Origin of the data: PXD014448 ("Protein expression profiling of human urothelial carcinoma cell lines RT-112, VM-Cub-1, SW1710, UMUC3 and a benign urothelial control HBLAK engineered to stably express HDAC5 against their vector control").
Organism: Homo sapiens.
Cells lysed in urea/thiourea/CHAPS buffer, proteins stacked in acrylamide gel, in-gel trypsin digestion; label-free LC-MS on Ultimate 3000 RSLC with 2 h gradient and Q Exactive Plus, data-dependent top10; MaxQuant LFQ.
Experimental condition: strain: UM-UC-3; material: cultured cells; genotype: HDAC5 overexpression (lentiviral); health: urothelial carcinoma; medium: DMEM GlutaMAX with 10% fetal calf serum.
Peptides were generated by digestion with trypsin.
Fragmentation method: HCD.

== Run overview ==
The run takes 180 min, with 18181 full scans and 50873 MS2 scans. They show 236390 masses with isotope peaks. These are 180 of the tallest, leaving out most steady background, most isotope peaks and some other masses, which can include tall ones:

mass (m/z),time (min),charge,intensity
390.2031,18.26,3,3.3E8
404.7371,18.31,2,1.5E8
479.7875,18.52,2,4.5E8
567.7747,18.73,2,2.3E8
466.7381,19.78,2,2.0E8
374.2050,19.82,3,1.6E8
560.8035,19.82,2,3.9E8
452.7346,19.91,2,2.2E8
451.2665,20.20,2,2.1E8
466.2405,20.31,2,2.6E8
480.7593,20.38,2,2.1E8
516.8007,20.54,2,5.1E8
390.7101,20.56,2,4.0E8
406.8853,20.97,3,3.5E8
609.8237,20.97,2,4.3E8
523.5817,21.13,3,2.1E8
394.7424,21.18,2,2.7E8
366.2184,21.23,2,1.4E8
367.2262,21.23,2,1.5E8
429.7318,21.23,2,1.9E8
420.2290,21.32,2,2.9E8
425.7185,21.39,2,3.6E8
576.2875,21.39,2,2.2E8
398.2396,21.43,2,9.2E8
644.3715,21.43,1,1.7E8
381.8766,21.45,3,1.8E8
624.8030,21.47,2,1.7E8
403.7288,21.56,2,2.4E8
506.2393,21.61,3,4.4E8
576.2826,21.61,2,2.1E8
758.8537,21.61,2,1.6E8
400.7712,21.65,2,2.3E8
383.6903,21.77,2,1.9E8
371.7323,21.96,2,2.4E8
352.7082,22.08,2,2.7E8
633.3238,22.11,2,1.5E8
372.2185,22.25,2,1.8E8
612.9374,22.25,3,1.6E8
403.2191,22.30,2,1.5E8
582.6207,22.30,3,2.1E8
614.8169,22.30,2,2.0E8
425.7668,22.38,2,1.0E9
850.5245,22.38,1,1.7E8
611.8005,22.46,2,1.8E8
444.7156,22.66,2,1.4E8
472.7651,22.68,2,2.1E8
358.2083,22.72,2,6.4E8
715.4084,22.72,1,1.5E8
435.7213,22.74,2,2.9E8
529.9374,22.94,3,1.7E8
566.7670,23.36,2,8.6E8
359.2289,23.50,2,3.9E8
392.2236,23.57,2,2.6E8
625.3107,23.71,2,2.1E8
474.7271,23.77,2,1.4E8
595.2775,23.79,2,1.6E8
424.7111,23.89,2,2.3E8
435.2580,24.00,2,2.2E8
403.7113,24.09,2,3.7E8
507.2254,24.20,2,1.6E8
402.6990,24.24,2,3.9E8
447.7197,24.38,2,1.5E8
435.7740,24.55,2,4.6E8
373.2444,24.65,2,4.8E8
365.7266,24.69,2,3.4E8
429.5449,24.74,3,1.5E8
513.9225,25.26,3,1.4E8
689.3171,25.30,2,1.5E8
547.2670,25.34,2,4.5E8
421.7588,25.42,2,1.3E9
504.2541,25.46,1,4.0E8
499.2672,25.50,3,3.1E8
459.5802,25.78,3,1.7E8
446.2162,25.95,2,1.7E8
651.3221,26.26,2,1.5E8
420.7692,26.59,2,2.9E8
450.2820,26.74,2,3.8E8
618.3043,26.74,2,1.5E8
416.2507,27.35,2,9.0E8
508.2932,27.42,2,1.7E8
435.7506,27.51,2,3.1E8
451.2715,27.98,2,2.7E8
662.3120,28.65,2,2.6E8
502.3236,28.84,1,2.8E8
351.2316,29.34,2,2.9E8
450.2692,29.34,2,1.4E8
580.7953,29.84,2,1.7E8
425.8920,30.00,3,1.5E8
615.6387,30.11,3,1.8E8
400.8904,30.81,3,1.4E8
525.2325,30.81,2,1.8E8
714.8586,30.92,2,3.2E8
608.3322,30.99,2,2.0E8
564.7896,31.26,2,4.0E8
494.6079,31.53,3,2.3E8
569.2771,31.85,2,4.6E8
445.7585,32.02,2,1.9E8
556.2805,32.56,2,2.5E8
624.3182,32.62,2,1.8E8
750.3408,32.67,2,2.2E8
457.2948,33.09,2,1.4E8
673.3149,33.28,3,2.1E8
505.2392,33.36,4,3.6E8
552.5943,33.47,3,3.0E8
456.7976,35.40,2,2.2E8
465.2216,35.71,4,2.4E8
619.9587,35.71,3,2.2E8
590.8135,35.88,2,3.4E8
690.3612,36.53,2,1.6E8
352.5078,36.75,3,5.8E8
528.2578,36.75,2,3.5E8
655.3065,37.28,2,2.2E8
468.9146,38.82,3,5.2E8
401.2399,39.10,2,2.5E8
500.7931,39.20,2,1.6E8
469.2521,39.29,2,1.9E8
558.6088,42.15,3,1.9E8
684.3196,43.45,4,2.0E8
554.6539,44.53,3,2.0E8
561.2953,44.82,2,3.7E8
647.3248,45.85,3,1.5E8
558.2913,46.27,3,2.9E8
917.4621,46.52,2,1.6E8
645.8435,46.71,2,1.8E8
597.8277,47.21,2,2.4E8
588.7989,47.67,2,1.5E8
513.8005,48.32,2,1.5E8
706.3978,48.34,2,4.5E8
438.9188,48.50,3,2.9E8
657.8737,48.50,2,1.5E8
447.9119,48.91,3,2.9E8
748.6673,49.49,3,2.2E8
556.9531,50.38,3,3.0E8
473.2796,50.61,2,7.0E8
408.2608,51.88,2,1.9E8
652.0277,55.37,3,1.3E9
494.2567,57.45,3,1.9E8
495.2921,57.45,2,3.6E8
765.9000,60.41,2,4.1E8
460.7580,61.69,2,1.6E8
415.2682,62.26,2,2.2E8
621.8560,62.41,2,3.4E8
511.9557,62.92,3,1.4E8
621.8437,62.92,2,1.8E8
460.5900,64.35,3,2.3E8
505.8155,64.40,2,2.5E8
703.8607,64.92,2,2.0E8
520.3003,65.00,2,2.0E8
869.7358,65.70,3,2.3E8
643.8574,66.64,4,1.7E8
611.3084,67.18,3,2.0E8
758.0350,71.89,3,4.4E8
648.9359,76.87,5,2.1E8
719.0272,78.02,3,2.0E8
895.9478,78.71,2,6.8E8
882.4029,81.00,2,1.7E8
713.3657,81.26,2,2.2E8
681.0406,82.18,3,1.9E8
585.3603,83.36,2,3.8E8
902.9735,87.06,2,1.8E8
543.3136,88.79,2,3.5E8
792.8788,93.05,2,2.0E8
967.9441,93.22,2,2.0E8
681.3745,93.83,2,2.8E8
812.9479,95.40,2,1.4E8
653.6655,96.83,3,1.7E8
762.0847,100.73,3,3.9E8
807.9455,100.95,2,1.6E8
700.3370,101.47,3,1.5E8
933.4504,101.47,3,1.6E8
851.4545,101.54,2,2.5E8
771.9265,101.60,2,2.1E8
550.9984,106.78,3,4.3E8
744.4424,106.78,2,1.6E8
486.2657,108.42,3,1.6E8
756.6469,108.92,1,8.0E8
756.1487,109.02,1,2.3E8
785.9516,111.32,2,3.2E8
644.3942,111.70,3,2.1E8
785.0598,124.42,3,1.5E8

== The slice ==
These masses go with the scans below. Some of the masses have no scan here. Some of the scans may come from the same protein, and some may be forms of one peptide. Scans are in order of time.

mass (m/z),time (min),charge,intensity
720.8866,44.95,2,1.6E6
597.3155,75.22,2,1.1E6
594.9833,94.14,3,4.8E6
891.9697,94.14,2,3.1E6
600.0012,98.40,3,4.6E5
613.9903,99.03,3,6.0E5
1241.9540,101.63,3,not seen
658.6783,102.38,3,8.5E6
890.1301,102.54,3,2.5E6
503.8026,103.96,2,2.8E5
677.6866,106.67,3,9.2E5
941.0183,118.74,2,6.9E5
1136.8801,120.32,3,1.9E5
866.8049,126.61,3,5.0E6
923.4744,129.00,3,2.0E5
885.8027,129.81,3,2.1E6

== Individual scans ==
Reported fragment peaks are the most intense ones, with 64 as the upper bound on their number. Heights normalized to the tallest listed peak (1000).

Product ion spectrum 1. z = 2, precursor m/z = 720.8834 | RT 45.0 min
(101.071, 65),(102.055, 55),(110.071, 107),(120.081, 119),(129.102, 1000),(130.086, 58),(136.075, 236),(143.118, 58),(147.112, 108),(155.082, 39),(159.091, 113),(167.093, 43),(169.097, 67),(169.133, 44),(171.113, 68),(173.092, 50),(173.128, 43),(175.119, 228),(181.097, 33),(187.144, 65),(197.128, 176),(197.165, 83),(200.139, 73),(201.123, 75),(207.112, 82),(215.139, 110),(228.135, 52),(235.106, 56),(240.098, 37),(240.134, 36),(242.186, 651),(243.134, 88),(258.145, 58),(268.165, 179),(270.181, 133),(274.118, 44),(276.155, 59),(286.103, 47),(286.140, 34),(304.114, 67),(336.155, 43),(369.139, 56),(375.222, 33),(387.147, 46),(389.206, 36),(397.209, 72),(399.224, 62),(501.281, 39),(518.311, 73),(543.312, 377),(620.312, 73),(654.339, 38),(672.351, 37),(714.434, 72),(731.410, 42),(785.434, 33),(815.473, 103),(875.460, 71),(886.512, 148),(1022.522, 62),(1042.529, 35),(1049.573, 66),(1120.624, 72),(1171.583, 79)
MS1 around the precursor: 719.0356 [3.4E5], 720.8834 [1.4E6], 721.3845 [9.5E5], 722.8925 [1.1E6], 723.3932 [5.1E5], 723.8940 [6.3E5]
What each peak is: 147.11 (y1), 276.16 (y2), 375.22 (y3), 543.31 (y5), 672.35 (y6), 785.43 (y7), 1042.53 (y9), 1171.58 (y10), 270.18 (b2), 399.22 (b3), 130.09 (y1-17), 258.15 (y2-18), 654.34 (y6-18), 129.10 (a1), 242.19 (a2), 143.12 (internal AV-28), 169.10 (internal PA), 171.11 (internal AV), 215.14 (internal IE-28), 243.13 (internal IE), 268.17 (internal PAV), 369.14 (internal EEQ-18), 387.15 (internal EEQ), 397.21 (internal EPAV), 101.07 (Imm-Q), 102.06 (Imm-E)
What it could be: {"[+57.0215]-VIEEQLEPAVEK": 0.70}
Protein: Leucine-rich PPR motif-containing protein, mitochondrial (LRPPRC, P42704), if the peptide is right

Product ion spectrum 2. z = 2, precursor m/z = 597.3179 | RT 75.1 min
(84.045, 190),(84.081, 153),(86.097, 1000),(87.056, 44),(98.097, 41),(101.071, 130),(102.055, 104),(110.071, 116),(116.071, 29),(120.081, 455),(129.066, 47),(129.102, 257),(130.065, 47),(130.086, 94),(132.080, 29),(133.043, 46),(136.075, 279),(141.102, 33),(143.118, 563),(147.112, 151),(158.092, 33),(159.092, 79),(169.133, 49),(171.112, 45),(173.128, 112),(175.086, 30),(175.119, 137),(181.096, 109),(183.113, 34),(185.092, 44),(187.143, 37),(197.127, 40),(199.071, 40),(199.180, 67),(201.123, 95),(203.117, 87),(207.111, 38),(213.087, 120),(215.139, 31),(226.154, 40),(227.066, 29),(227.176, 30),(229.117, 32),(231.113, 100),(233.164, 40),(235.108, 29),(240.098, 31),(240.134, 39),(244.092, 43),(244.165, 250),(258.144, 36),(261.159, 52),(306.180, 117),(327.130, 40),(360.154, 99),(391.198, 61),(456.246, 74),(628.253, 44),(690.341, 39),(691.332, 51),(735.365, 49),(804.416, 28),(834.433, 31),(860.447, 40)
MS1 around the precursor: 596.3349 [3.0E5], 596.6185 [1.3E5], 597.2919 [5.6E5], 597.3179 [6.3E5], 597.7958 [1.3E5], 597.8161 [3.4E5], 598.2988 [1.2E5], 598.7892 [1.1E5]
What each peak is: 147.11 (y1), 244.17 (y2), 456.25 (y4), 690.34 (y6), 860.45 (y8), 171.11 (b1), 391.20 (b3), 129.10 (y1-18), 130.09 (y1-17), 226.15 (y2-18), 143.12 (a1), 306.18 (a2), 173.13 (internal IS-28), 183.11 (internal IS-18), 185.09 (internal PD-28), 201.12 (internal IS), 207.11 (internal SF-28), 213.09 (internal PD), 235.11 (internal SF), 240.13 (internal GIS-18), 258.14 (internal GIS), 360.15 (internal FPD), 84.08 (Imm-K-17), 86.10 (Imm-L/I), 120.08 (Imm-F), 136.08 (Imm-Y)
What it could be: {"[+57.0215]-IYGISFPDPK": 0.75}
Protein: Threonine--tRNA ligase 1, cytoplasmic (TARS1, P26639), if the peptide is right

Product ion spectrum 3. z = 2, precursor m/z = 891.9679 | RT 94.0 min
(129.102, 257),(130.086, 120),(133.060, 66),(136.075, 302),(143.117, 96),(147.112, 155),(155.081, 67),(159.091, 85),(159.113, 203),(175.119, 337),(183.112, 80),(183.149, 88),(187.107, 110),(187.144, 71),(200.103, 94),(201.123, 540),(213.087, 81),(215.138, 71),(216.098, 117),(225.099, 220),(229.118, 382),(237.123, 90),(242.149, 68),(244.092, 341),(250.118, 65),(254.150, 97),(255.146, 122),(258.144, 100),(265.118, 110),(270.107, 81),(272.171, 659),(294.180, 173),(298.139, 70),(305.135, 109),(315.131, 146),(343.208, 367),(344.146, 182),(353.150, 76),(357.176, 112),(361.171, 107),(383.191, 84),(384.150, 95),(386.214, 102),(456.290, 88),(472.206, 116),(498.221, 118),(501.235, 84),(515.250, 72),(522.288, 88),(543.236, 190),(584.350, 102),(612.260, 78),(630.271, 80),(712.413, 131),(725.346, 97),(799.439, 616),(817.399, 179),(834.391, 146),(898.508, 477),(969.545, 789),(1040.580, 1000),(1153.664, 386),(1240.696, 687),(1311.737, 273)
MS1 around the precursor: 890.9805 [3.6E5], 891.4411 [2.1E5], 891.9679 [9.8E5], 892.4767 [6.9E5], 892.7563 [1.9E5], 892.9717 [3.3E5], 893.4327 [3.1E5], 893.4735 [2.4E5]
What each peak is: 175.12 (y1), 272.17 (y2), 343.21 (y3), 456.29 (y4), 584.35 (y5), 712.41 (y6), 799.44 (y7), 898.51 (y8), 969.55 (y9), 1040.58 (y10), 1153.66 (y11), 1240.70 (y12), 1311.74 (y13), 229.12 (b2), 344.15 (b3), 472.21 (b4), 543.24 (b5), 630.27 (b6), 255.15 (y2-17), 612.26 (b6-18), 725.35 (b7-18), 201.12 (a2), 159.11 (internal VS-28), 187.11 (internal VS), 200.10 (internal QA), 216.10 (internal SQ), 242.15 (internal QL), 244.09 (internal DQ), 258.14 (internal AVS), 315.13 (internal DQA), 357.18 (internal LDQ)
What it could be: {"DLDQASLAAVSQQLAPR": 0.99}
Protein: Talin-1 (TLN1, Q9Y490)

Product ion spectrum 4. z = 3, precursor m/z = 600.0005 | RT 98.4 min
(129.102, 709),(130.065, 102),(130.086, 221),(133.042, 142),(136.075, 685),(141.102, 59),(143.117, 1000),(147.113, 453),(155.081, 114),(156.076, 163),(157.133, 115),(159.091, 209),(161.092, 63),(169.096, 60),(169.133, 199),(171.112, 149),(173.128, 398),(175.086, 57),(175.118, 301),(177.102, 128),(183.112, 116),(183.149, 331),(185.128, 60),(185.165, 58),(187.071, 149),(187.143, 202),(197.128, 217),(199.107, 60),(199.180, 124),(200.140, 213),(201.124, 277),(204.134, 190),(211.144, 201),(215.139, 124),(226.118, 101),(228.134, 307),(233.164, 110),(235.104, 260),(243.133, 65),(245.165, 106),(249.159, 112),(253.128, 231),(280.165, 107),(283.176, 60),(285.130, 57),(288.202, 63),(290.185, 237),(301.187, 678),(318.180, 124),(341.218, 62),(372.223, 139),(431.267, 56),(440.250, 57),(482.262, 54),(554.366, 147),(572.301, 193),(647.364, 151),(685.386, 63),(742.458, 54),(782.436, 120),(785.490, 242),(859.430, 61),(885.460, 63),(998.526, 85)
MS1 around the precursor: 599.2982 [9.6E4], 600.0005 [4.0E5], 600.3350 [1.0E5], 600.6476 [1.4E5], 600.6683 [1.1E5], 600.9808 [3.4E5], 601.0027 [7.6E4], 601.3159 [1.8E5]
What each peak is: 147.11 (y1), 204.13 (y2), 301.19 (y3), 372.22 (y4), 572.30 (y6), 685.39 (y7), 782.44 (y8), 171.11 (b1), 318.18 (b2), 431.27 (b3), 129.10 (y1-18), 130.09 (y1-17), 283.18 (y3-18), 885.46 (b7-18), 143.12 (a1), 290.19 (a2), 226.12 (internal APG), 482.26 (internal PIAEA)
What it could be: {"[+57.0215]-LFLFHTSLPIAEAPGK": 0.90}
Protein: Protein transport protein Sec24C (SEC24C, P53992)

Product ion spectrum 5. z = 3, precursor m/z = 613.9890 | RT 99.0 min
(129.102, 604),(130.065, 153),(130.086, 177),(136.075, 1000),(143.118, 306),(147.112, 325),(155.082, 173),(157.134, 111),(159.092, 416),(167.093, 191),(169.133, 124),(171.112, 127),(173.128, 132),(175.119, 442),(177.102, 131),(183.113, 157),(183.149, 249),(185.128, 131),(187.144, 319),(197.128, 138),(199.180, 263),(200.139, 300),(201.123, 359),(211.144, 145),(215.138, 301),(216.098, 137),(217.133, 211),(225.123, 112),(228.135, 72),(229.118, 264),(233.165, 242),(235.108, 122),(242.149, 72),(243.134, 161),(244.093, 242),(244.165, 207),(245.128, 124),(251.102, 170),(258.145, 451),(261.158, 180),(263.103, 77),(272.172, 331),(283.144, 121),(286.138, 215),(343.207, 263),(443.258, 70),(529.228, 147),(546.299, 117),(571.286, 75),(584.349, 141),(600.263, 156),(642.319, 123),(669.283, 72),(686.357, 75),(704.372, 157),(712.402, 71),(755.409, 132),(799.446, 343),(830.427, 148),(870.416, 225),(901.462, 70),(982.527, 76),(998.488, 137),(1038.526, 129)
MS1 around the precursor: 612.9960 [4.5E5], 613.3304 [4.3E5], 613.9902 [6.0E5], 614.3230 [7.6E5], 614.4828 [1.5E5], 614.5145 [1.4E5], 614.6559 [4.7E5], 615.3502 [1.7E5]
Compared with scan 3, the neutral mass is about 57.02 Da heavier. Shared peaks include scan 3's y1, y2, y3, y5, y6 and y7. Shifted by that mass: that scan's b2 to 286.14, b4 to 529.23, b5 to 600.26.
What each peak is: 175.12 (y1), 272.17 (y2), 343.21 (y3), 584.35 (y5), 712.40 (y6), 799.45 (y7), 286.14 (b2), 529.23 (b4), 600.26 (b5), 669.28 (b6-18), 258.15 (a2), 242.15 (internal AAV)
What it could be: {"[+57.0215]-DLDQASLAAVSQQLAPR": 0.70}
Protein: Talin-1 (TLN1, Q9Y490), if the peptide is right

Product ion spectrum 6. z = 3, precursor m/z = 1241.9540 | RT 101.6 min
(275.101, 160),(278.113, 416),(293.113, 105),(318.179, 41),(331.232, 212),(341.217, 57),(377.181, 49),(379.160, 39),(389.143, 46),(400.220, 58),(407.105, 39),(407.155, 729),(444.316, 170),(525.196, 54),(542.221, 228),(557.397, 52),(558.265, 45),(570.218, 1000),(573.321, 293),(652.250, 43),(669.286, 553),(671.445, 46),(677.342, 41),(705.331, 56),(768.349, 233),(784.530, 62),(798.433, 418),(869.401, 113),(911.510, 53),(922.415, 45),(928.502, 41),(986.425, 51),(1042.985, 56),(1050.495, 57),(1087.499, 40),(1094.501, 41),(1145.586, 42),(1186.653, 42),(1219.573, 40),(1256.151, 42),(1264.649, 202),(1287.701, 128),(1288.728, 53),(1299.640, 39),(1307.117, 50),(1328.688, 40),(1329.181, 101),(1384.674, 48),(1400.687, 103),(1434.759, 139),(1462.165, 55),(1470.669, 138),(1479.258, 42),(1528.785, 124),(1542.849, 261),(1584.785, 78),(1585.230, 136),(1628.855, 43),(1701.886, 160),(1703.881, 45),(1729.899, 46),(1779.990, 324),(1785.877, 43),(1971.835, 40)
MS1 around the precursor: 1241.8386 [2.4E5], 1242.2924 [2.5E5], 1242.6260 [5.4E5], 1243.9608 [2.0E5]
What each peak is: 331.23 (y3), 444.32 (y4), 557.40 (y5), 671.45 (y6), 784.53 (y7), 1186.65 (y11), 1287.70 (y12), 1434.76 (y13), 1628.86 (y15), 1729.90 (y16), 1264.65 (y24^2+), 1328.69 (y25^2+), 293.11 (b2), 407.16 (b3), 570.22 (b4), 669.29 (b5), 768.35 (b6), 869.40 (b7), 1470.67 (b27^2+), 275.10 (b2-18), 389.14 (b3-18), 652.25 (b5-17), 922.42 (b8-18), 1050.50 (b9-18), 1462.17 (b27-17^2+), 379.16 (a3), 542.22 (a4), 278.11 (internal YN), 341.22 (internal LNL), 377.18 (internal NYV), 400.22 (internal VTAQ), 1329.18 (y25^2+ isotope)
What it could be: {"[+42.0106]-SYNYVVTAQKPTAVNGC[+57.0215]VTGHFTSAEDLNLLIAK": 0.90}
Protein: DNA damage-binding protein 1 (DDB1, Q16531)

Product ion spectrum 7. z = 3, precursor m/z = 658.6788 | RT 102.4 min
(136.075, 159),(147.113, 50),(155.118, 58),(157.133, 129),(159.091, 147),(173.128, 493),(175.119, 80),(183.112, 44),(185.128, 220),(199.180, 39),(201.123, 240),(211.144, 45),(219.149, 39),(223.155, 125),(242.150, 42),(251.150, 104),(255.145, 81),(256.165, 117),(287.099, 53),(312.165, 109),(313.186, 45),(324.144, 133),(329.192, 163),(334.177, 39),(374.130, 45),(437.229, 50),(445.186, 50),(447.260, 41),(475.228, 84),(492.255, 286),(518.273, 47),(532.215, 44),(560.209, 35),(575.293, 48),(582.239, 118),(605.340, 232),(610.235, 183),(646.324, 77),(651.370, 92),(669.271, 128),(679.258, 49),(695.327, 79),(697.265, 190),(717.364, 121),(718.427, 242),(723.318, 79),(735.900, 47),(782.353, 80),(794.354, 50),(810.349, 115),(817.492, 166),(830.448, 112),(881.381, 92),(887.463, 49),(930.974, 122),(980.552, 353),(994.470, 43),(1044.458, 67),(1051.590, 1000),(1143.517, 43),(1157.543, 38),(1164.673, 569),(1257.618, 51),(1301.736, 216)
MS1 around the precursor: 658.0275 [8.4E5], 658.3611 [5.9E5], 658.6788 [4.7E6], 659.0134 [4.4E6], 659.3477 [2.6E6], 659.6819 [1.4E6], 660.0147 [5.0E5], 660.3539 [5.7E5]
What each peak is: 175.12 (y1), 329.19 (y3), 492.26 (y4), 605.34 (y5), 718.43 (y6), 817.49 (y7), 980.55 (y8), 1051.59 (y9), 1164.67 (y10), 1301.74 (y11), 651.37 (y11^2+), 887.46 (y16^2+), 930.97 (y17^2+), 201.12 (b2), 810.35 (b8), 994.47 (b10), 1157.54 (b11), 255.15 (y2-17), 312.17 (y3-17), 475.23 (y4-17), 735.90 (y12-17^2+), 183.11 (b2-18), 173.13 (a2), 782.35 (a8), 223.16 (internal HI-28), 251.15 (internal HI), 287.10 (internal GGGD), 324.14 (internal WH), 334.18 (internal AYV), 437.23 (internal WHI), 447.26 (internal IAYV), 136.08 (Imm-Y), 159.09 (Imm-W)
What it could be: {"LSGGGDWHIAYVLLYGPR": 0.99}
Protein: Ubiquitin carboxyl-terminal hydrolase 14 (USP14, P54578)
Likely interfering peptide: IAALQAFADQLIAAGHYAK (3+, m/z 658.03): 147.11 (y1), 185.13 (b2), 256.17 (b3), 518.27 (y4), 575.29 (y5), 717.36 (y7), 830.45 (y8)

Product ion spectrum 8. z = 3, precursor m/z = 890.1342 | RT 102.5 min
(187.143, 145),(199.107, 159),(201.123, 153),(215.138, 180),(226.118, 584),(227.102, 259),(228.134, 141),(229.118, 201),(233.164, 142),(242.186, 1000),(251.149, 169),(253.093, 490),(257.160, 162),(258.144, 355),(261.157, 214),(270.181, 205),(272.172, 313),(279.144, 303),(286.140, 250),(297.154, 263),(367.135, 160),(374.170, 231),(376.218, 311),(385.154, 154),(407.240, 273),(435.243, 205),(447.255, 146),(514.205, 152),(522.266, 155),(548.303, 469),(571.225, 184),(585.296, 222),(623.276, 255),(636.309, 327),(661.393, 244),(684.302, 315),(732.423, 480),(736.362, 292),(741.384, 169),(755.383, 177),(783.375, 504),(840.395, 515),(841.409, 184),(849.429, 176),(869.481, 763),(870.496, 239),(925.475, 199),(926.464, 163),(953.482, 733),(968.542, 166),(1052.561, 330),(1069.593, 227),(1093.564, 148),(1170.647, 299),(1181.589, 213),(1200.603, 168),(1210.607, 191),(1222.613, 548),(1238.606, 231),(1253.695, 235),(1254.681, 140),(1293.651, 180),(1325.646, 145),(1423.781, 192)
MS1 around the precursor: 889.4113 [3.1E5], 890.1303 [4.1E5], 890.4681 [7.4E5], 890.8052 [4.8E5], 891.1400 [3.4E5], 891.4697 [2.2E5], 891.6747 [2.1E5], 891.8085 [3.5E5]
What each peak is: 376.22 (y3), 447.26 (y4), 548.30 (y5), 661.39 (y6), 732.42 (y7), 869.48 (y8), 435.24 (y8^2+), 968.54 (y9), 1069.59 (y10), 1170.65 (y11), 270.18 (b2), 407.24 (b3), 522.27 (b4), 636.31 (b5), 783.38 (b6), 840.40 (b7), 953.48 (b8), 1052.56 (b9), 1181.59 (b10), 1238.61 (b11), 257.16 (y2-18), 258.14 (y2-17), 1423.78 (y14-64), 242.19 (a2), 755.38 (a6), 187.14 (internal IT-28), 201.12 (internal TV), 215.14 (internal IT), 229.12 (internal VE), 251.15 (internal IH), 253.09 (internal HD), 286.14 (internal VEG), 367.14 (internal HDN), 514.21 (internal HDNF)
What it could be: {"[+57.0215]-VIHDNFGIVEGLM[+15.9949]TTVHAITATQK": 0.70}
Protein: Glyceraldehyde-3-phosphate dehydrogenase (GAPDH, P04406), if the peptide is right

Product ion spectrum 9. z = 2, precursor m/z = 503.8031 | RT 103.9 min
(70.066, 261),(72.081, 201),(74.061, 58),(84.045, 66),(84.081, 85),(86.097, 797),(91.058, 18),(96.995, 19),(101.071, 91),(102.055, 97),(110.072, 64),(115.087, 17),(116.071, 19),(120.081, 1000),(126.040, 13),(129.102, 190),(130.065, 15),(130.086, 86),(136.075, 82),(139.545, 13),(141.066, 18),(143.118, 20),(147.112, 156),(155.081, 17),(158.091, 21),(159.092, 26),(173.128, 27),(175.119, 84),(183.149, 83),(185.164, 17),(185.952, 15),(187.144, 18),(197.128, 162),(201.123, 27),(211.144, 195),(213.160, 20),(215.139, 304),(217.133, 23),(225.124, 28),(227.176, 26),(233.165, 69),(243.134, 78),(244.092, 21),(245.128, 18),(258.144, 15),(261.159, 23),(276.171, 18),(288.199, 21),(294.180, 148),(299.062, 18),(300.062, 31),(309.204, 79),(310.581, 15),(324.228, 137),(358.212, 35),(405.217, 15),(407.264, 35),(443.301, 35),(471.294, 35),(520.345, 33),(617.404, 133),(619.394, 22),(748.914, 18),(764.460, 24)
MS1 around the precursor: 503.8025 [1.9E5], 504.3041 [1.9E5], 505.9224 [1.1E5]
What each peak is: 147.11 (y1), 294.18 (y2), 407.26 (y3), 520.35 (y4), 617.40 (y5), 309.20 (y5^2+), 764.46 (y6), 243.13 (b2), 129.10 (y1-18), 130.09 (y1-17), 276.17 (y2-18), 225.12 (b2-18), 102.06 (a1), 215.14 (a2), 183.15 (internal PL-28), 211.14 (internal PL), 217.13 (internal FP-28), 227.18 (internal LL), 233.17 (internal LF-28), 245.13 (internal FP), 261.16 (internal LF), 324.23 (internal PLL), 358.21 (internal LFP), 471.29 (internal LFPL), 70.07 (Imm-P), 84.05 (Imm-E-18), 84.08 (Imm-K-17), 86.10 (Imm-L/I), 120.08 (Imm-F)
What it could be: {"ELFPLLFK": 0.99}
Protein: Leucine-rich repeat-containing protein 14 (LRRC14, Q15048)

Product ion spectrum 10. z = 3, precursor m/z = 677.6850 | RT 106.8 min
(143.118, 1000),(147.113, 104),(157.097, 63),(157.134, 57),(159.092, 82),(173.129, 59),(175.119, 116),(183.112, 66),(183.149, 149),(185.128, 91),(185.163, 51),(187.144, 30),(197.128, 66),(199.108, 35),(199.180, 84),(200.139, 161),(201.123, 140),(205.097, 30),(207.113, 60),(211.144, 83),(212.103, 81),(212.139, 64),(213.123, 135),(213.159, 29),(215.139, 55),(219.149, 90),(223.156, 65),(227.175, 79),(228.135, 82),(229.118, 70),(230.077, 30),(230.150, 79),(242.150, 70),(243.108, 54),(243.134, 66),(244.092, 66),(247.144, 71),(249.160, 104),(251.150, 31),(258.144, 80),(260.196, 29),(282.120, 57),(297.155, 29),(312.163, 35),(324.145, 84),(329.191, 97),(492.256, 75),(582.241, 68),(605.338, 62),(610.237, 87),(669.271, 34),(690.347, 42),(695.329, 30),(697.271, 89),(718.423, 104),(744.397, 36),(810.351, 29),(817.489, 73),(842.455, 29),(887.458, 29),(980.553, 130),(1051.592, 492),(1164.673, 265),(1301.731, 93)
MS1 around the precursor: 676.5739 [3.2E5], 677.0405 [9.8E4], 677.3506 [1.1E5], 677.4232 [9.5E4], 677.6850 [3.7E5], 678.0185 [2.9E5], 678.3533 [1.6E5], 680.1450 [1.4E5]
What each peak is: 175.12 (y1), 329.19 (y3), 492.26 (y4), 605.34 (y5), 718.42 (y6), 817.49 (y7), 980.55 (y8), 1051.59 (y9), 1164.67 (y10), 1301.73 (y11), 887.46 (y16^2+), 258.14 (b2), 312.16 (y3-17), 297.16 (b3-18), 143.12 (a1), 230.15 (a2), 157.13 (internal IA-28), 185.13 (internal IA), 185.16 (internal VL-28), 199.18 (internal LL-28), 213.16 (internal VL), 223.16 (internal HI-28), 227.18 (internal LL), 230.08 (internal GGD), 251.15 (internal HI), 324.15 (internal WH), 159.09 (Imm-W)
What it could be: {"[+57.0215]-LSGGGDWHIAYVLLYGPR": 0.35, "LSGGGD[+57.0215]WHIAYVLLYGPR": 0.10}
Too few site-determining ions to place the modification firmly.
Protein: Ubiquitin carboxyl-terminal hydrolase 14 (USP14, P54578), if the peptide is right

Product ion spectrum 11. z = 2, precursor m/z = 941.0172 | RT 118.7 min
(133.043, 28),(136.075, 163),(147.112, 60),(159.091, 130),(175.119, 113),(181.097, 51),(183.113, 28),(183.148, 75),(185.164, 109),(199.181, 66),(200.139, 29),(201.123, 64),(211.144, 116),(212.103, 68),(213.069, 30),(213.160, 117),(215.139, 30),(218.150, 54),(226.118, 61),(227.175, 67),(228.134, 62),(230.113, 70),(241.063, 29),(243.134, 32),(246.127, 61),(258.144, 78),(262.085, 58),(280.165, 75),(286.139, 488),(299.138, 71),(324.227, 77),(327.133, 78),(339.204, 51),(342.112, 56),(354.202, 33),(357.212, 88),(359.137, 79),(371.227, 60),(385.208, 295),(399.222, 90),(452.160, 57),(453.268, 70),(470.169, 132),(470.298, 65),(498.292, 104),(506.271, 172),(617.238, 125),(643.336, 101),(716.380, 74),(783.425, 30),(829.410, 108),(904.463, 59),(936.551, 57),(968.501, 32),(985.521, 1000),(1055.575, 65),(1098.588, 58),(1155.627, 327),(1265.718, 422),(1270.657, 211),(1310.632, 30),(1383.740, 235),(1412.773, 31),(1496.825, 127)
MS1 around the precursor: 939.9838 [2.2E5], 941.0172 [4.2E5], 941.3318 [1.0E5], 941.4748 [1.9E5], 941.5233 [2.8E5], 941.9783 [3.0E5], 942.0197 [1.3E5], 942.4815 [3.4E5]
What each peak is: 175.12 (y1), 716.38 (y6), 985.52 (y9), 1155.63 (y11), 1270.66 (y12), 1383.74 (y13), 1496.83 (y14), 286.14 (b3), 385.21 (b4), 498.29 (b5), 783.43 (b8), 968.50 (y9-17), 258.14 (a3), 357.21 (a4), 470.30 (a5), 183.15 (internal IP-28), 185.16 (internal LV-28), 199.18 (internal IL-28), 211.14 (internal IP), 212.10 (internal TAG-18), 213.16 (internal LV), 227.18 (internal IL), 230.11 (internal TAG), 399.22 (internal ILDG), 159.09 (Imm-W)
What it could be: {"GDLVILDGIPTAGWLQGR": 0.99}
Protein: Dynamin-binding protein (DNMBP, Q6XZF7)

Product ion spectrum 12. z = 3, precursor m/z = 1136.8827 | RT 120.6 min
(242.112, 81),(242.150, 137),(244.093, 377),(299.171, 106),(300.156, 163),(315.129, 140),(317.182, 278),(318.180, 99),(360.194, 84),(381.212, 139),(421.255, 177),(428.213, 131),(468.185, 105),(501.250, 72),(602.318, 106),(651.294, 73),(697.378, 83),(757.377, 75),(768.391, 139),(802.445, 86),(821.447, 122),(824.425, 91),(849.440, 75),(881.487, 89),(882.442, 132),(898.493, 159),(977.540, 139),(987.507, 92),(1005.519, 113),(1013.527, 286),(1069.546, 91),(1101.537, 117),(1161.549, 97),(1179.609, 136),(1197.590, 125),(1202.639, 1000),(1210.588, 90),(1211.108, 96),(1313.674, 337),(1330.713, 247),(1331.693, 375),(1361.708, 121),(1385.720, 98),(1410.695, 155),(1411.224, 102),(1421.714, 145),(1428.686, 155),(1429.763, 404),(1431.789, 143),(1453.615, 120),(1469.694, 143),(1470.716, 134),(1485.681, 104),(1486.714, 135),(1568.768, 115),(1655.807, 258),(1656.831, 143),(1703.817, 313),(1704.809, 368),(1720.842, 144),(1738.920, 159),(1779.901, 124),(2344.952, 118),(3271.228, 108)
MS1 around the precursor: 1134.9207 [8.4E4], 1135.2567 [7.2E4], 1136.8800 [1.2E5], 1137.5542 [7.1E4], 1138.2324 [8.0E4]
What each peak is: no assignments
What it could be: unknown

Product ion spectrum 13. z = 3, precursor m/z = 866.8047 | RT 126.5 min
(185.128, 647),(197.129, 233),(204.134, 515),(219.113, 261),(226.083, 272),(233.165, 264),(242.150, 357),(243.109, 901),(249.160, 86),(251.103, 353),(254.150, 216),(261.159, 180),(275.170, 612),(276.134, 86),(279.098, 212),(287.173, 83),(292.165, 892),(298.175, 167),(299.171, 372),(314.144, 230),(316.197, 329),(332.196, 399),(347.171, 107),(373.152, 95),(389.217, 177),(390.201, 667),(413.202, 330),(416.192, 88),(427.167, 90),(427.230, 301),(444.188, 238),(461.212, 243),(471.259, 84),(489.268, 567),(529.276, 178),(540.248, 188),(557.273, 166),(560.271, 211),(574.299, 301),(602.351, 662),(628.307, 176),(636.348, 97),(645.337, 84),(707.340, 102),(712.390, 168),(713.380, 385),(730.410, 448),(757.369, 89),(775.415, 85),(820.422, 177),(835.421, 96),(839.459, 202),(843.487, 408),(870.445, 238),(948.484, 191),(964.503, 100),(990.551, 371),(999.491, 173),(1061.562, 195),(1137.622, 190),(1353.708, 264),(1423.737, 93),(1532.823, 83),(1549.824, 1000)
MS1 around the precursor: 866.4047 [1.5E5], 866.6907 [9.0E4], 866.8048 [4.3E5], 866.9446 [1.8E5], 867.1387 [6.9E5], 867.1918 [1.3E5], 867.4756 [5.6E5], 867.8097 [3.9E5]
What each peak is: 204.13 (y2), 275.17 (y3), 390.20 (y4), 489.27 (y5), 602.35 (y6), 730.41 (y7), 843.49 (y8), 990.55 (y9), 1137.62 (y10), 1353.71 (y12), 1549.82 (y14), 775.42 (y14^2+), 839.46 (y15^2+), 185.13 (b2), 299.17 (b3), 427.23 (b4), 574.30 (b5), 645.34 (b6), 471.26 (y5-18), 712.39 (y7-18), 713.38 (y7-17), 1532.82 (y14-17), 557.27 (b5-17), 628.31 (b6-17), 197.13 (internal PV), 219.11 (internal FA), 233.17 (internal FL-28), 242.15 (internal LQ), 243.11 (internal NQ), 261.16 (internal FL), 276.13 (internal QF), 292.17 (internal YK), 298.18 (internal PVT), 314.14 (internal ANQ), 332.20 (internal FAI), 347.17 (internal QFA), 389.22 (internal YKP), 413.20 (internal PVTD), 461.21 (internal ANQF), 560.27 (internal PVTDF), 707.34 (internal PVTDFF)
What it could be: {"LANQFAIYKPVTDFFLQLVDAGK": 0.99}
Protein: Leucine-rich PPR motif-containing protein, mitochondrial (LRPPRC, P42704)

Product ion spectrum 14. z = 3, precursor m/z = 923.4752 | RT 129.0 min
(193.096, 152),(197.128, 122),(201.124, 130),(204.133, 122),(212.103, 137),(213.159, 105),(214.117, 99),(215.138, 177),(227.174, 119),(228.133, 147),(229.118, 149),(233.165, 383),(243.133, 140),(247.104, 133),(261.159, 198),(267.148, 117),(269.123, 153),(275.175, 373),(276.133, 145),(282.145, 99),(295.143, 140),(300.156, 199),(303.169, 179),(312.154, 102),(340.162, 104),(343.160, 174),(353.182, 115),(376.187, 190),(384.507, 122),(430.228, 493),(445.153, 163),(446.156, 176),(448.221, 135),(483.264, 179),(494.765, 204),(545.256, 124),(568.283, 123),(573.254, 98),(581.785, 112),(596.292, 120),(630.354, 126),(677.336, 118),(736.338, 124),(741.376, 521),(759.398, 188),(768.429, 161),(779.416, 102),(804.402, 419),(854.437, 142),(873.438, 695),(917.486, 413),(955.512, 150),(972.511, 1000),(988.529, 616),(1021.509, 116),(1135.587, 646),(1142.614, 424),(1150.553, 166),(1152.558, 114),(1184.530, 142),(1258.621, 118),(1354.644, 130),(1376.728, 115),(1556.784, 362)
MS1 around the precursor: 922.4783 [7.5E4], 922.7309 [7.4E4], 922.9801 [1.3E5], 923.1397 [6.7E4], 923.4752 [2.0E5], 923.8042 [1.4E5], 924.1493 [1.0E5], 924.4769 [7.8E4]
What each peak is: 630.35 (y5), 759.40 (y6), 873.44 (y7), 972.51 (y8), 1142.61 (y10), 568.28 (b4), 804.40 (b6), 917.49 (b7), 988.53 (b8), 494.77 (b8^2+), 1135.59 (b9), 741.38 (y6-18), 193.10 (a1), 340.16 (a2), 201.12 (internal IS), 213.16 (internal VL), 214.12 (internal VN), 228.13 (internal NL), 229.12 (internal VE), 233.17 (internal FI-28), 261.16 (internal FI), 267.15 (internal FF-28), 295.14 (internal FF), 343.16 (internal VNE)
What it could be: {"[+57.0215]-YFISHVLAFFAASDGIVNENLVER": 0.25, "YFISH[+57.0215]VLAFFAASDGIVNENLVER": 0.10}
Too few site-determining ions to place the modification firmly.
Protein: Ribonucleoside-diphosphate reductase subunit M2 (RRM2, P31350), if the peptide is right

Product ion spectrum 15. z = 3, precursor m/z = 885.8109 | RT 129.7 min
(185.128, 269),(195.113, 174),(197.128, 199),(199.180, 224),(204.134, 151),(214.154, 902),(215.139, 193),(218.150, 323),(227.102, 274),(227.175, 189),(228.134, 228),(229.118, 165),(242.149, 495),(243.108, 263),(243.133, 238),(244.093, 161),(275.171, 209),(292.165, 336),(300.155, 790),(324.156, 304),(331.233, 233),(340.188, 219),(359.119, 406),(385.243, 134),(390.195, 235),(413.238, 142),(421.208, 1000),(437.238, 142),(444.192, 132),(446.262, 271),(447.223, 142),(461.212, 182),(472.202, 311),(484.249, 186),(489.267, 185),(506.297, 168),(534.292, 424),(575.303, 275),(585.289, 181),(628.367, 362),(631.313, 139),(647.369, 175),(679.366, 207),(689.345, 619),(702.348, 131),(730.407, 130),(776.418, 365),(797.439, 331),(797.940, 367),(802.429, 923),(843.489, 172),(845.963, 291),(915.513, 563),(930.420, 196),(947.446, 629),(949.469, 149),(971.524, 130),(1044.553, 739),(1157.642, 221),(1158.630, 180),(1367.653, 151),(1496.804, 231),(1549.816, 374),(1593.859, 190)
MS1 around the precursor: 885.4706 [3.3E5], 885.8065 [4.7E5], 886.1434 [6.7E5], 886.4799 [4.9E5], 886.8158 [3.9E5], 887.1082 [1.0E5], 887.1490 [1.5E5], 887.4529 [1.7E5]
Compared with scan 13, the neutral mass is about 57.02 Da heavier. The peaks in common include that scan's y2, y3, y4, y5, y7, y8 and y14. Moved by the same mass: scan 13's b2 to 242.15, b4 to 484.25, b5 to 631.31, b6 to 702.35.
What each peak is: 204.13 (y2), 275.17 (y3), 390.20 (y4), 489.27 (y5), 730.41 (y7), 843.49 (y8), 1549.82 (y14), 242.15 (b2), 484.25 (b4), 631.31 (b5), 702.35 (b6), 413.24 (y8-18^2+), 797.44 (b7-18), 214.15 (a2)
What it could be: {"[+57.0215]-LANQFAIYKPVTDFFLQLVDAGK": 0.75}
Protein: Leucine-rich PPR motif-containing protein, mitochondrial (LRPPRC, P42704), if the peptide is right

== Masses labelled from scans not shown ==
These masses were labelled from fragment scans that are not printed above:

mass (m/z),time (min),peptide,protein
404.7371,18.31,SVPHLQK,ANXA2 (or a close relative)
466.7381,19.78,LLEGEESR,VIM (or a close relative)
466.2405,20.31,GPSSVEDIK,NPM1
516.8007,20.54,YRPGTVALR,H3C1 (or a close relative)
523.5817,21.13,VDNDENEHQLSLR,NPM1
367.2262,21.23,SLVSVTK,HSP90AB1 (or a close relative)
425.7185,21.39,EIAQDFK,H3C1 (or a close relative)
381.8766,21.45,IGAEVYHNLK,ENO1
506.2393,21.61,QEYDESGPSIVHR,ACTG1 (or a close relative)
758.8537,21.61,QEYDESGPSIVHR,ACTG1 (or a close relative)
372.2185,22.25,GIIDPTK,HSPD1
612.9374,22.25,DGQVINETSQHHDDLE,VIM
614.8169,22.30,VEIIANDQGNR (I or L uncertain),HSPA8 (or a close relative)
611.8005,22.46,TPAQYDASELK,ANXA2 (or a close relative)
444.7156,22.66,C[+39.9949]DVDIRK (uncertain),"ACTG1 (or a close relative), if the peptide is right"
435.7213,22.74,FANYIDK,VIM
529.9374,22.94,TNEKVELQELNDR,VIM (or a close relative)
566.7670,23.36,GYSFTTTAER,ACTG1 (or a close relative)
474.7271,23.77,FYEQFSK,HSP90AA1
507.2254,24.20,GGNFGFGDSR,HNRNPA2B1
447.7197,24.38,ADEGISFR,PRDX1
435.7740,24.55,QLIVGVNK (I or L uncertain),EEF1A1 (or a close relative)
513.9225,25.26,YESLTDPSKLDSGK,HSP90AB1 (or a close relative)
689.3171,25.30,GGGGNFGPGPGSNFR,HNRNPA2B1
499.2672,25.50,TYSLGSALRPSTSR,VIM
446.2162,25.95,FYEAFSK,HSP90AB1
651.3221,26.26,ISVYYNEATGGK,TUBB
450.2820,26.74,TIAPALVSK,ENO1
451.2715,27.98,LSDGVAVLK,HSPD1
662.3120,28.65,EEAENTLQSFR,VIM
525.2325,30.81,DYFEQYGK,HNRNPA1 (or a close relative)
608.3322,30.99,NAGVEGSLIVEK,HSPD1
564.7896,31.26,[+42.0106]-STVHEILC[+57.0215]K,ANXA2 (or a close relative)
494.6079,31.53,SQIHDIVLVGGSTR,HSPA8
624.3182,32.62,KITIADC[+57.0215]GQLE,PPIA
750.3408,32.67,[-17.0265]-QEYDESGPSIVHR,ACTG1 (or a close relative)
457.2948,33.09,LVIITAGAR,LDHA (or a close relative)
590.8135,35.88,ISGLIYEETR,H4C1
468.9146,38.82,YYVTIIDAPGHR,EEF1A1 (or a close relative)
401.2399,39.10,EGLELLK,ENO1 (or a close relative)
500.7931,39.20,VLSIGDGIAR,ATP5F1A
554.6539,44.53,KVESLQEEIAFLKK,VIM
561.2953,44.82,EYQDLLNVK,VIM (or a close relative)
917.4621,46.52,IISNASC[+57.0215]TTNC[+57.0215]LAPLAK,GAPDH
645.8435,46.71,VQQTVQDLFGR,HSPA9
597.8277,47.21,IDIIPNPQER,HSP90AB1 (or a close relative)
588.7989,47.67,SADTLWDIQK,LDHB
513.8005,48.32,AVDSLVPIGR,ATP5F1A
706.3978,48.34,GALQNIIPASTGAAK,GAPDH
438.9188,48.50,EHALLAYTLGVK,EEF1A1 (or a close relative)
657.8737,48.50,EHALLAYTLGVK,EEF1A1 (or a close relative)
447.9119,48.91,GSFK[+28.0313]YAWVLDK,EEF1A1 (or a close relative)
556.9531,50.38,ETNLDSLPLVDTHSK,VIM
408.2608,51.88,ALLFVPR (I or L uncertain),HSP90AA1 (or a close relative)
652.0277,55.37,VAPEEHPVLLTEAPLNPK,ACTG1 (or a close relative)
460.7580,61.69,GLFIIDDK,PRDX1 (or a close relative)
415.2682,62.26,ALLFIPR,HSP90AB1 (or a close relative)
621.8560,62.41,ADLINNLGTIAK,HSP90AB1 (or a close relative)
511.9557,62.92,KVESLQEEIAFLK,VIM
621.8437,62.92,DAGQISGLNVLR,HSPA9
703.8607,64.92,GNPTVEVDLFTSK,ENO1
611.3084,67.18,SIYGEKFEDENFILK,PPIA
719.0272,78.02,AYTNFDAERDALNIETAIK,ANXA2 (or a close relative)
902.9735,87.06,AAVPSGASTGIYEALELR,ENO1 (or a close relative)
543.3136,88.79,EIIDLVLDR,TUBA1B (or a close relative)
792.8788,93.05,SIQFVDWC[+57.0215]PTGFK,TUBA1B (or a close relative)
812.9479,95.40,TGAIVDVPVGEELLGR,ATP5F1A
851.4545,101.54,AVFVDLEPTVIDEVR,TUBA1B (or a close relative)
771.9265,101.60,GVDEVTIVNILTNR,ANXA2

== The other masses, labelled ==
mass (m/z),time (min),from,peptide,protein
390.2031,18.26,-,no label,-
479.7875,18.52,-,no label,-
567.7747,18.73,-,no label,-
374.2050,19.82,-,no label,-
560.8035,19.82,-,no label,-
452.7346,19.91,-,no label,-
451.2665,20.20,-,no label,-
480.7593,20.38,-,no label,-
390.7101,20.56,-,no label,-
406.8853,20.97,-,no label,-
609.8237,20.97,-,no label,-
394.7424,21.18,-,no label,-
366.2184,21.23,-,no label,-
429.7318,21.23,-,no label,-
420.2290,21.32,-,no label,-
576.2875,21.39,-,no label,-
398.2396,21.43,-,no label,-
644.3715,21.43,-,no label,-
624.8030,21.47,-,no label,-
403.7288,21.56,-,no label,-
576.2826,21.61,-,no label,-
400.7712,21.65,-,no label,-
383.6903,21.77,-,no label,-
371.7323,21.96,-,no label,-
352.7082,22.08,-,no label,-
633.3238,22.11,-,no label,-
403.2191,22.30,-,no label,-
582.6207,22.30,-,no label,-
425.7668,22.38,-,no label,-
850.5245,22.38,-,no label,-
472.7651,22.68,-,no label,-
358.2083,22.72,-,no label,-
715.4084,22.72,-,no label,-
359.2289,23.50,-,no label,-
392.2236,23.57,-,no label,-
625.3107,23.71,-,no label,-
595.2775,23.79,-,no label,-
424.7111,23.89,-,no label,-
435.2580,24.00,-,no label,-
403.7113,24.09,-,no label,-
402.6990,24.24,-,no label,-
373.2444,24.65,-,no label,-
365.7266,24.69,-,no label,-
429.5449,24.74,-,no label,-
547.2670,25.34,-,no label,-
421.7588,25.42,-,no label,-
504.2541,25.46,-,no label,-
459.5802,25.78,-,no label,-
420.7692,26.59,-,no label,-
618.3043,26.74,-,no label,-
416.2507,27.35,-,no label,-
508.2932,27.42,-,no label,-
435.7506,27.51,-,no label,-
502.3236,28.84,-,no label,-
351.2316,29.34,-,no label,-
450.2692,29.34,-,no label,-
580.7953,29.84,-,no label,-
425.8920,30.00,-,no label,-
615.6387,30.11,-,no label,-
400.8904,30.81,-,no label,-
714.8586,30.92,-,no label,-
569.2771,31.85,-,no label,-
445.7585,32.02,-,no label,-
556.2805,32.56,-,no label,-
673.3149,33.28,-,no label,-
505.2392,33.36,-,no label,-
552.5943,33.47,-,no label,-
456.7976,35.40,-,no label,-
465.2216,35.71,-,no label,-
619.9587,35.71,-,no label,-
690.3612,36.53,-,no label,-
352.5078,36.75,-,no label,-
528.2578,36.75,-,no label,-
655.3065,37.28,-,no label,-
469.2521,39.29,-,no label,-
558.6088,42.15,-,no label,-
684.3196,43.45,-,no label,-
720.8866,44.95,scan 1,[+57.0215]-VIEEQLEPAVEK (uncertain),"LRPPRC, if the peptide is right"
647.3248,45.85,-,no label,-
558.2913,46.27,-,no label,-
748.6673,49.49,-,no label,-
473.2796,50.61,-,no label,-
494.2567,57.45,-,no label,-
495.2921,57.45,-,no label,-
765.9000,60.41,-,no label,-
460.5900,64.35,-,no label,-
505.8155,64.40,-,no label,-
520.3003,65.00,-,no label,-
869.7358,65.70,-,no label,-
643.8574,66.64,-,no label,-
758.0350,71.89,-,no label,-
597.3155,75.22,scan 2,[+57.0215]-IYGISFPDPK (uncertain),"TARS1, if the peptide is right"
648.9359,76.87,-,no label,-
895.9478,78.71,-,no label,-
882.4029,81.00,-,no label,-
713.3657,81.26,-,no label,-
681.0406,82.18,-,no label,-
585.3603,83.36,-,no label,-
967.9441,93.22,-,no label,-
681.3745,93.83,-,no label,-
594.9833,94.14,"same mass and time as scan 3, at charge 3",DLDQASLAAVSQQLAPR,TLN1
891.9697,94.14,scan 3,DLDQASLAAVSQQLAPR,TLN1
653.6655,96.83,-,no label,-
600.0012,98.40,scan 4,[+57.0215]-LFLFHTSLPIAEAPGK,SEC24C
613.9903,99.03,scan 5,[+57.0215]-DLDQASLAAVSQQLAPR (uncertain),"TLN1, if the peptide is right"
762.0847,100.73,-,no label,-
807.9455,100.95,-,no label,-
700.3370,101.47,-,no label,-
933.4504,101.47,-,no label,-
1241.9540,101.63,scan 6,[+42.0106]-SYNYVVTAQKPTAVNGC[+57.0215]VTGHFTSAEDLNLLIAK,DDB1
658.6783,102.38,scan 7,LSGGGDWHIAYVLLYGPR,USP14
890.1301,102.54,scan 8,[+57.0215]-VIHDNFGIVEGLM[+15.9949]TTVHAITATQK (uncertain),"GAPDH, if the peptide is right"
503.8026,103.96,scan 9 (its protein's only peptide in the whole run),ELFPLLFK,LRRC14 (rests on one peptide)
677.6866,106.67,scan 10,[+57.0215]-LSGGGDWHIAYVLLYGPR (only a guess),"USP14, if the peptide is right"
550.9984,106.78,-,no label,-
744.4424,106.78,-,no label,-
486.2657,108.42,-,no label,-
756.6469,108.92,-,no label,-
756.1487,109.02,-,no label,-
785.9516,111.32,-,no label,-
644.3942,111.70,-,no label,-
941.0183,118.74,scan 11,GDLVILDGIPTAGWLQGR,DNMBP
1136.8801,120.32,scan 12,no label,-
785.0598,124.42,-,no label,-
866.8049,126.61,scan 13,LANQFAIYKPVTDFFLQLVDAGK,LRPPRC
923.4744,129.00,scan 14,[+57.0215]-YFISHVLAFFAASDGIVNENLVER (only a guess),"RRM2, if the peptide is right"
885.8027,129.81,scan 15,[+57.0215]-LANQFAIYKPVTDFFLQLVDAGK (uncertain),"LRPPRC, if the peptide is right"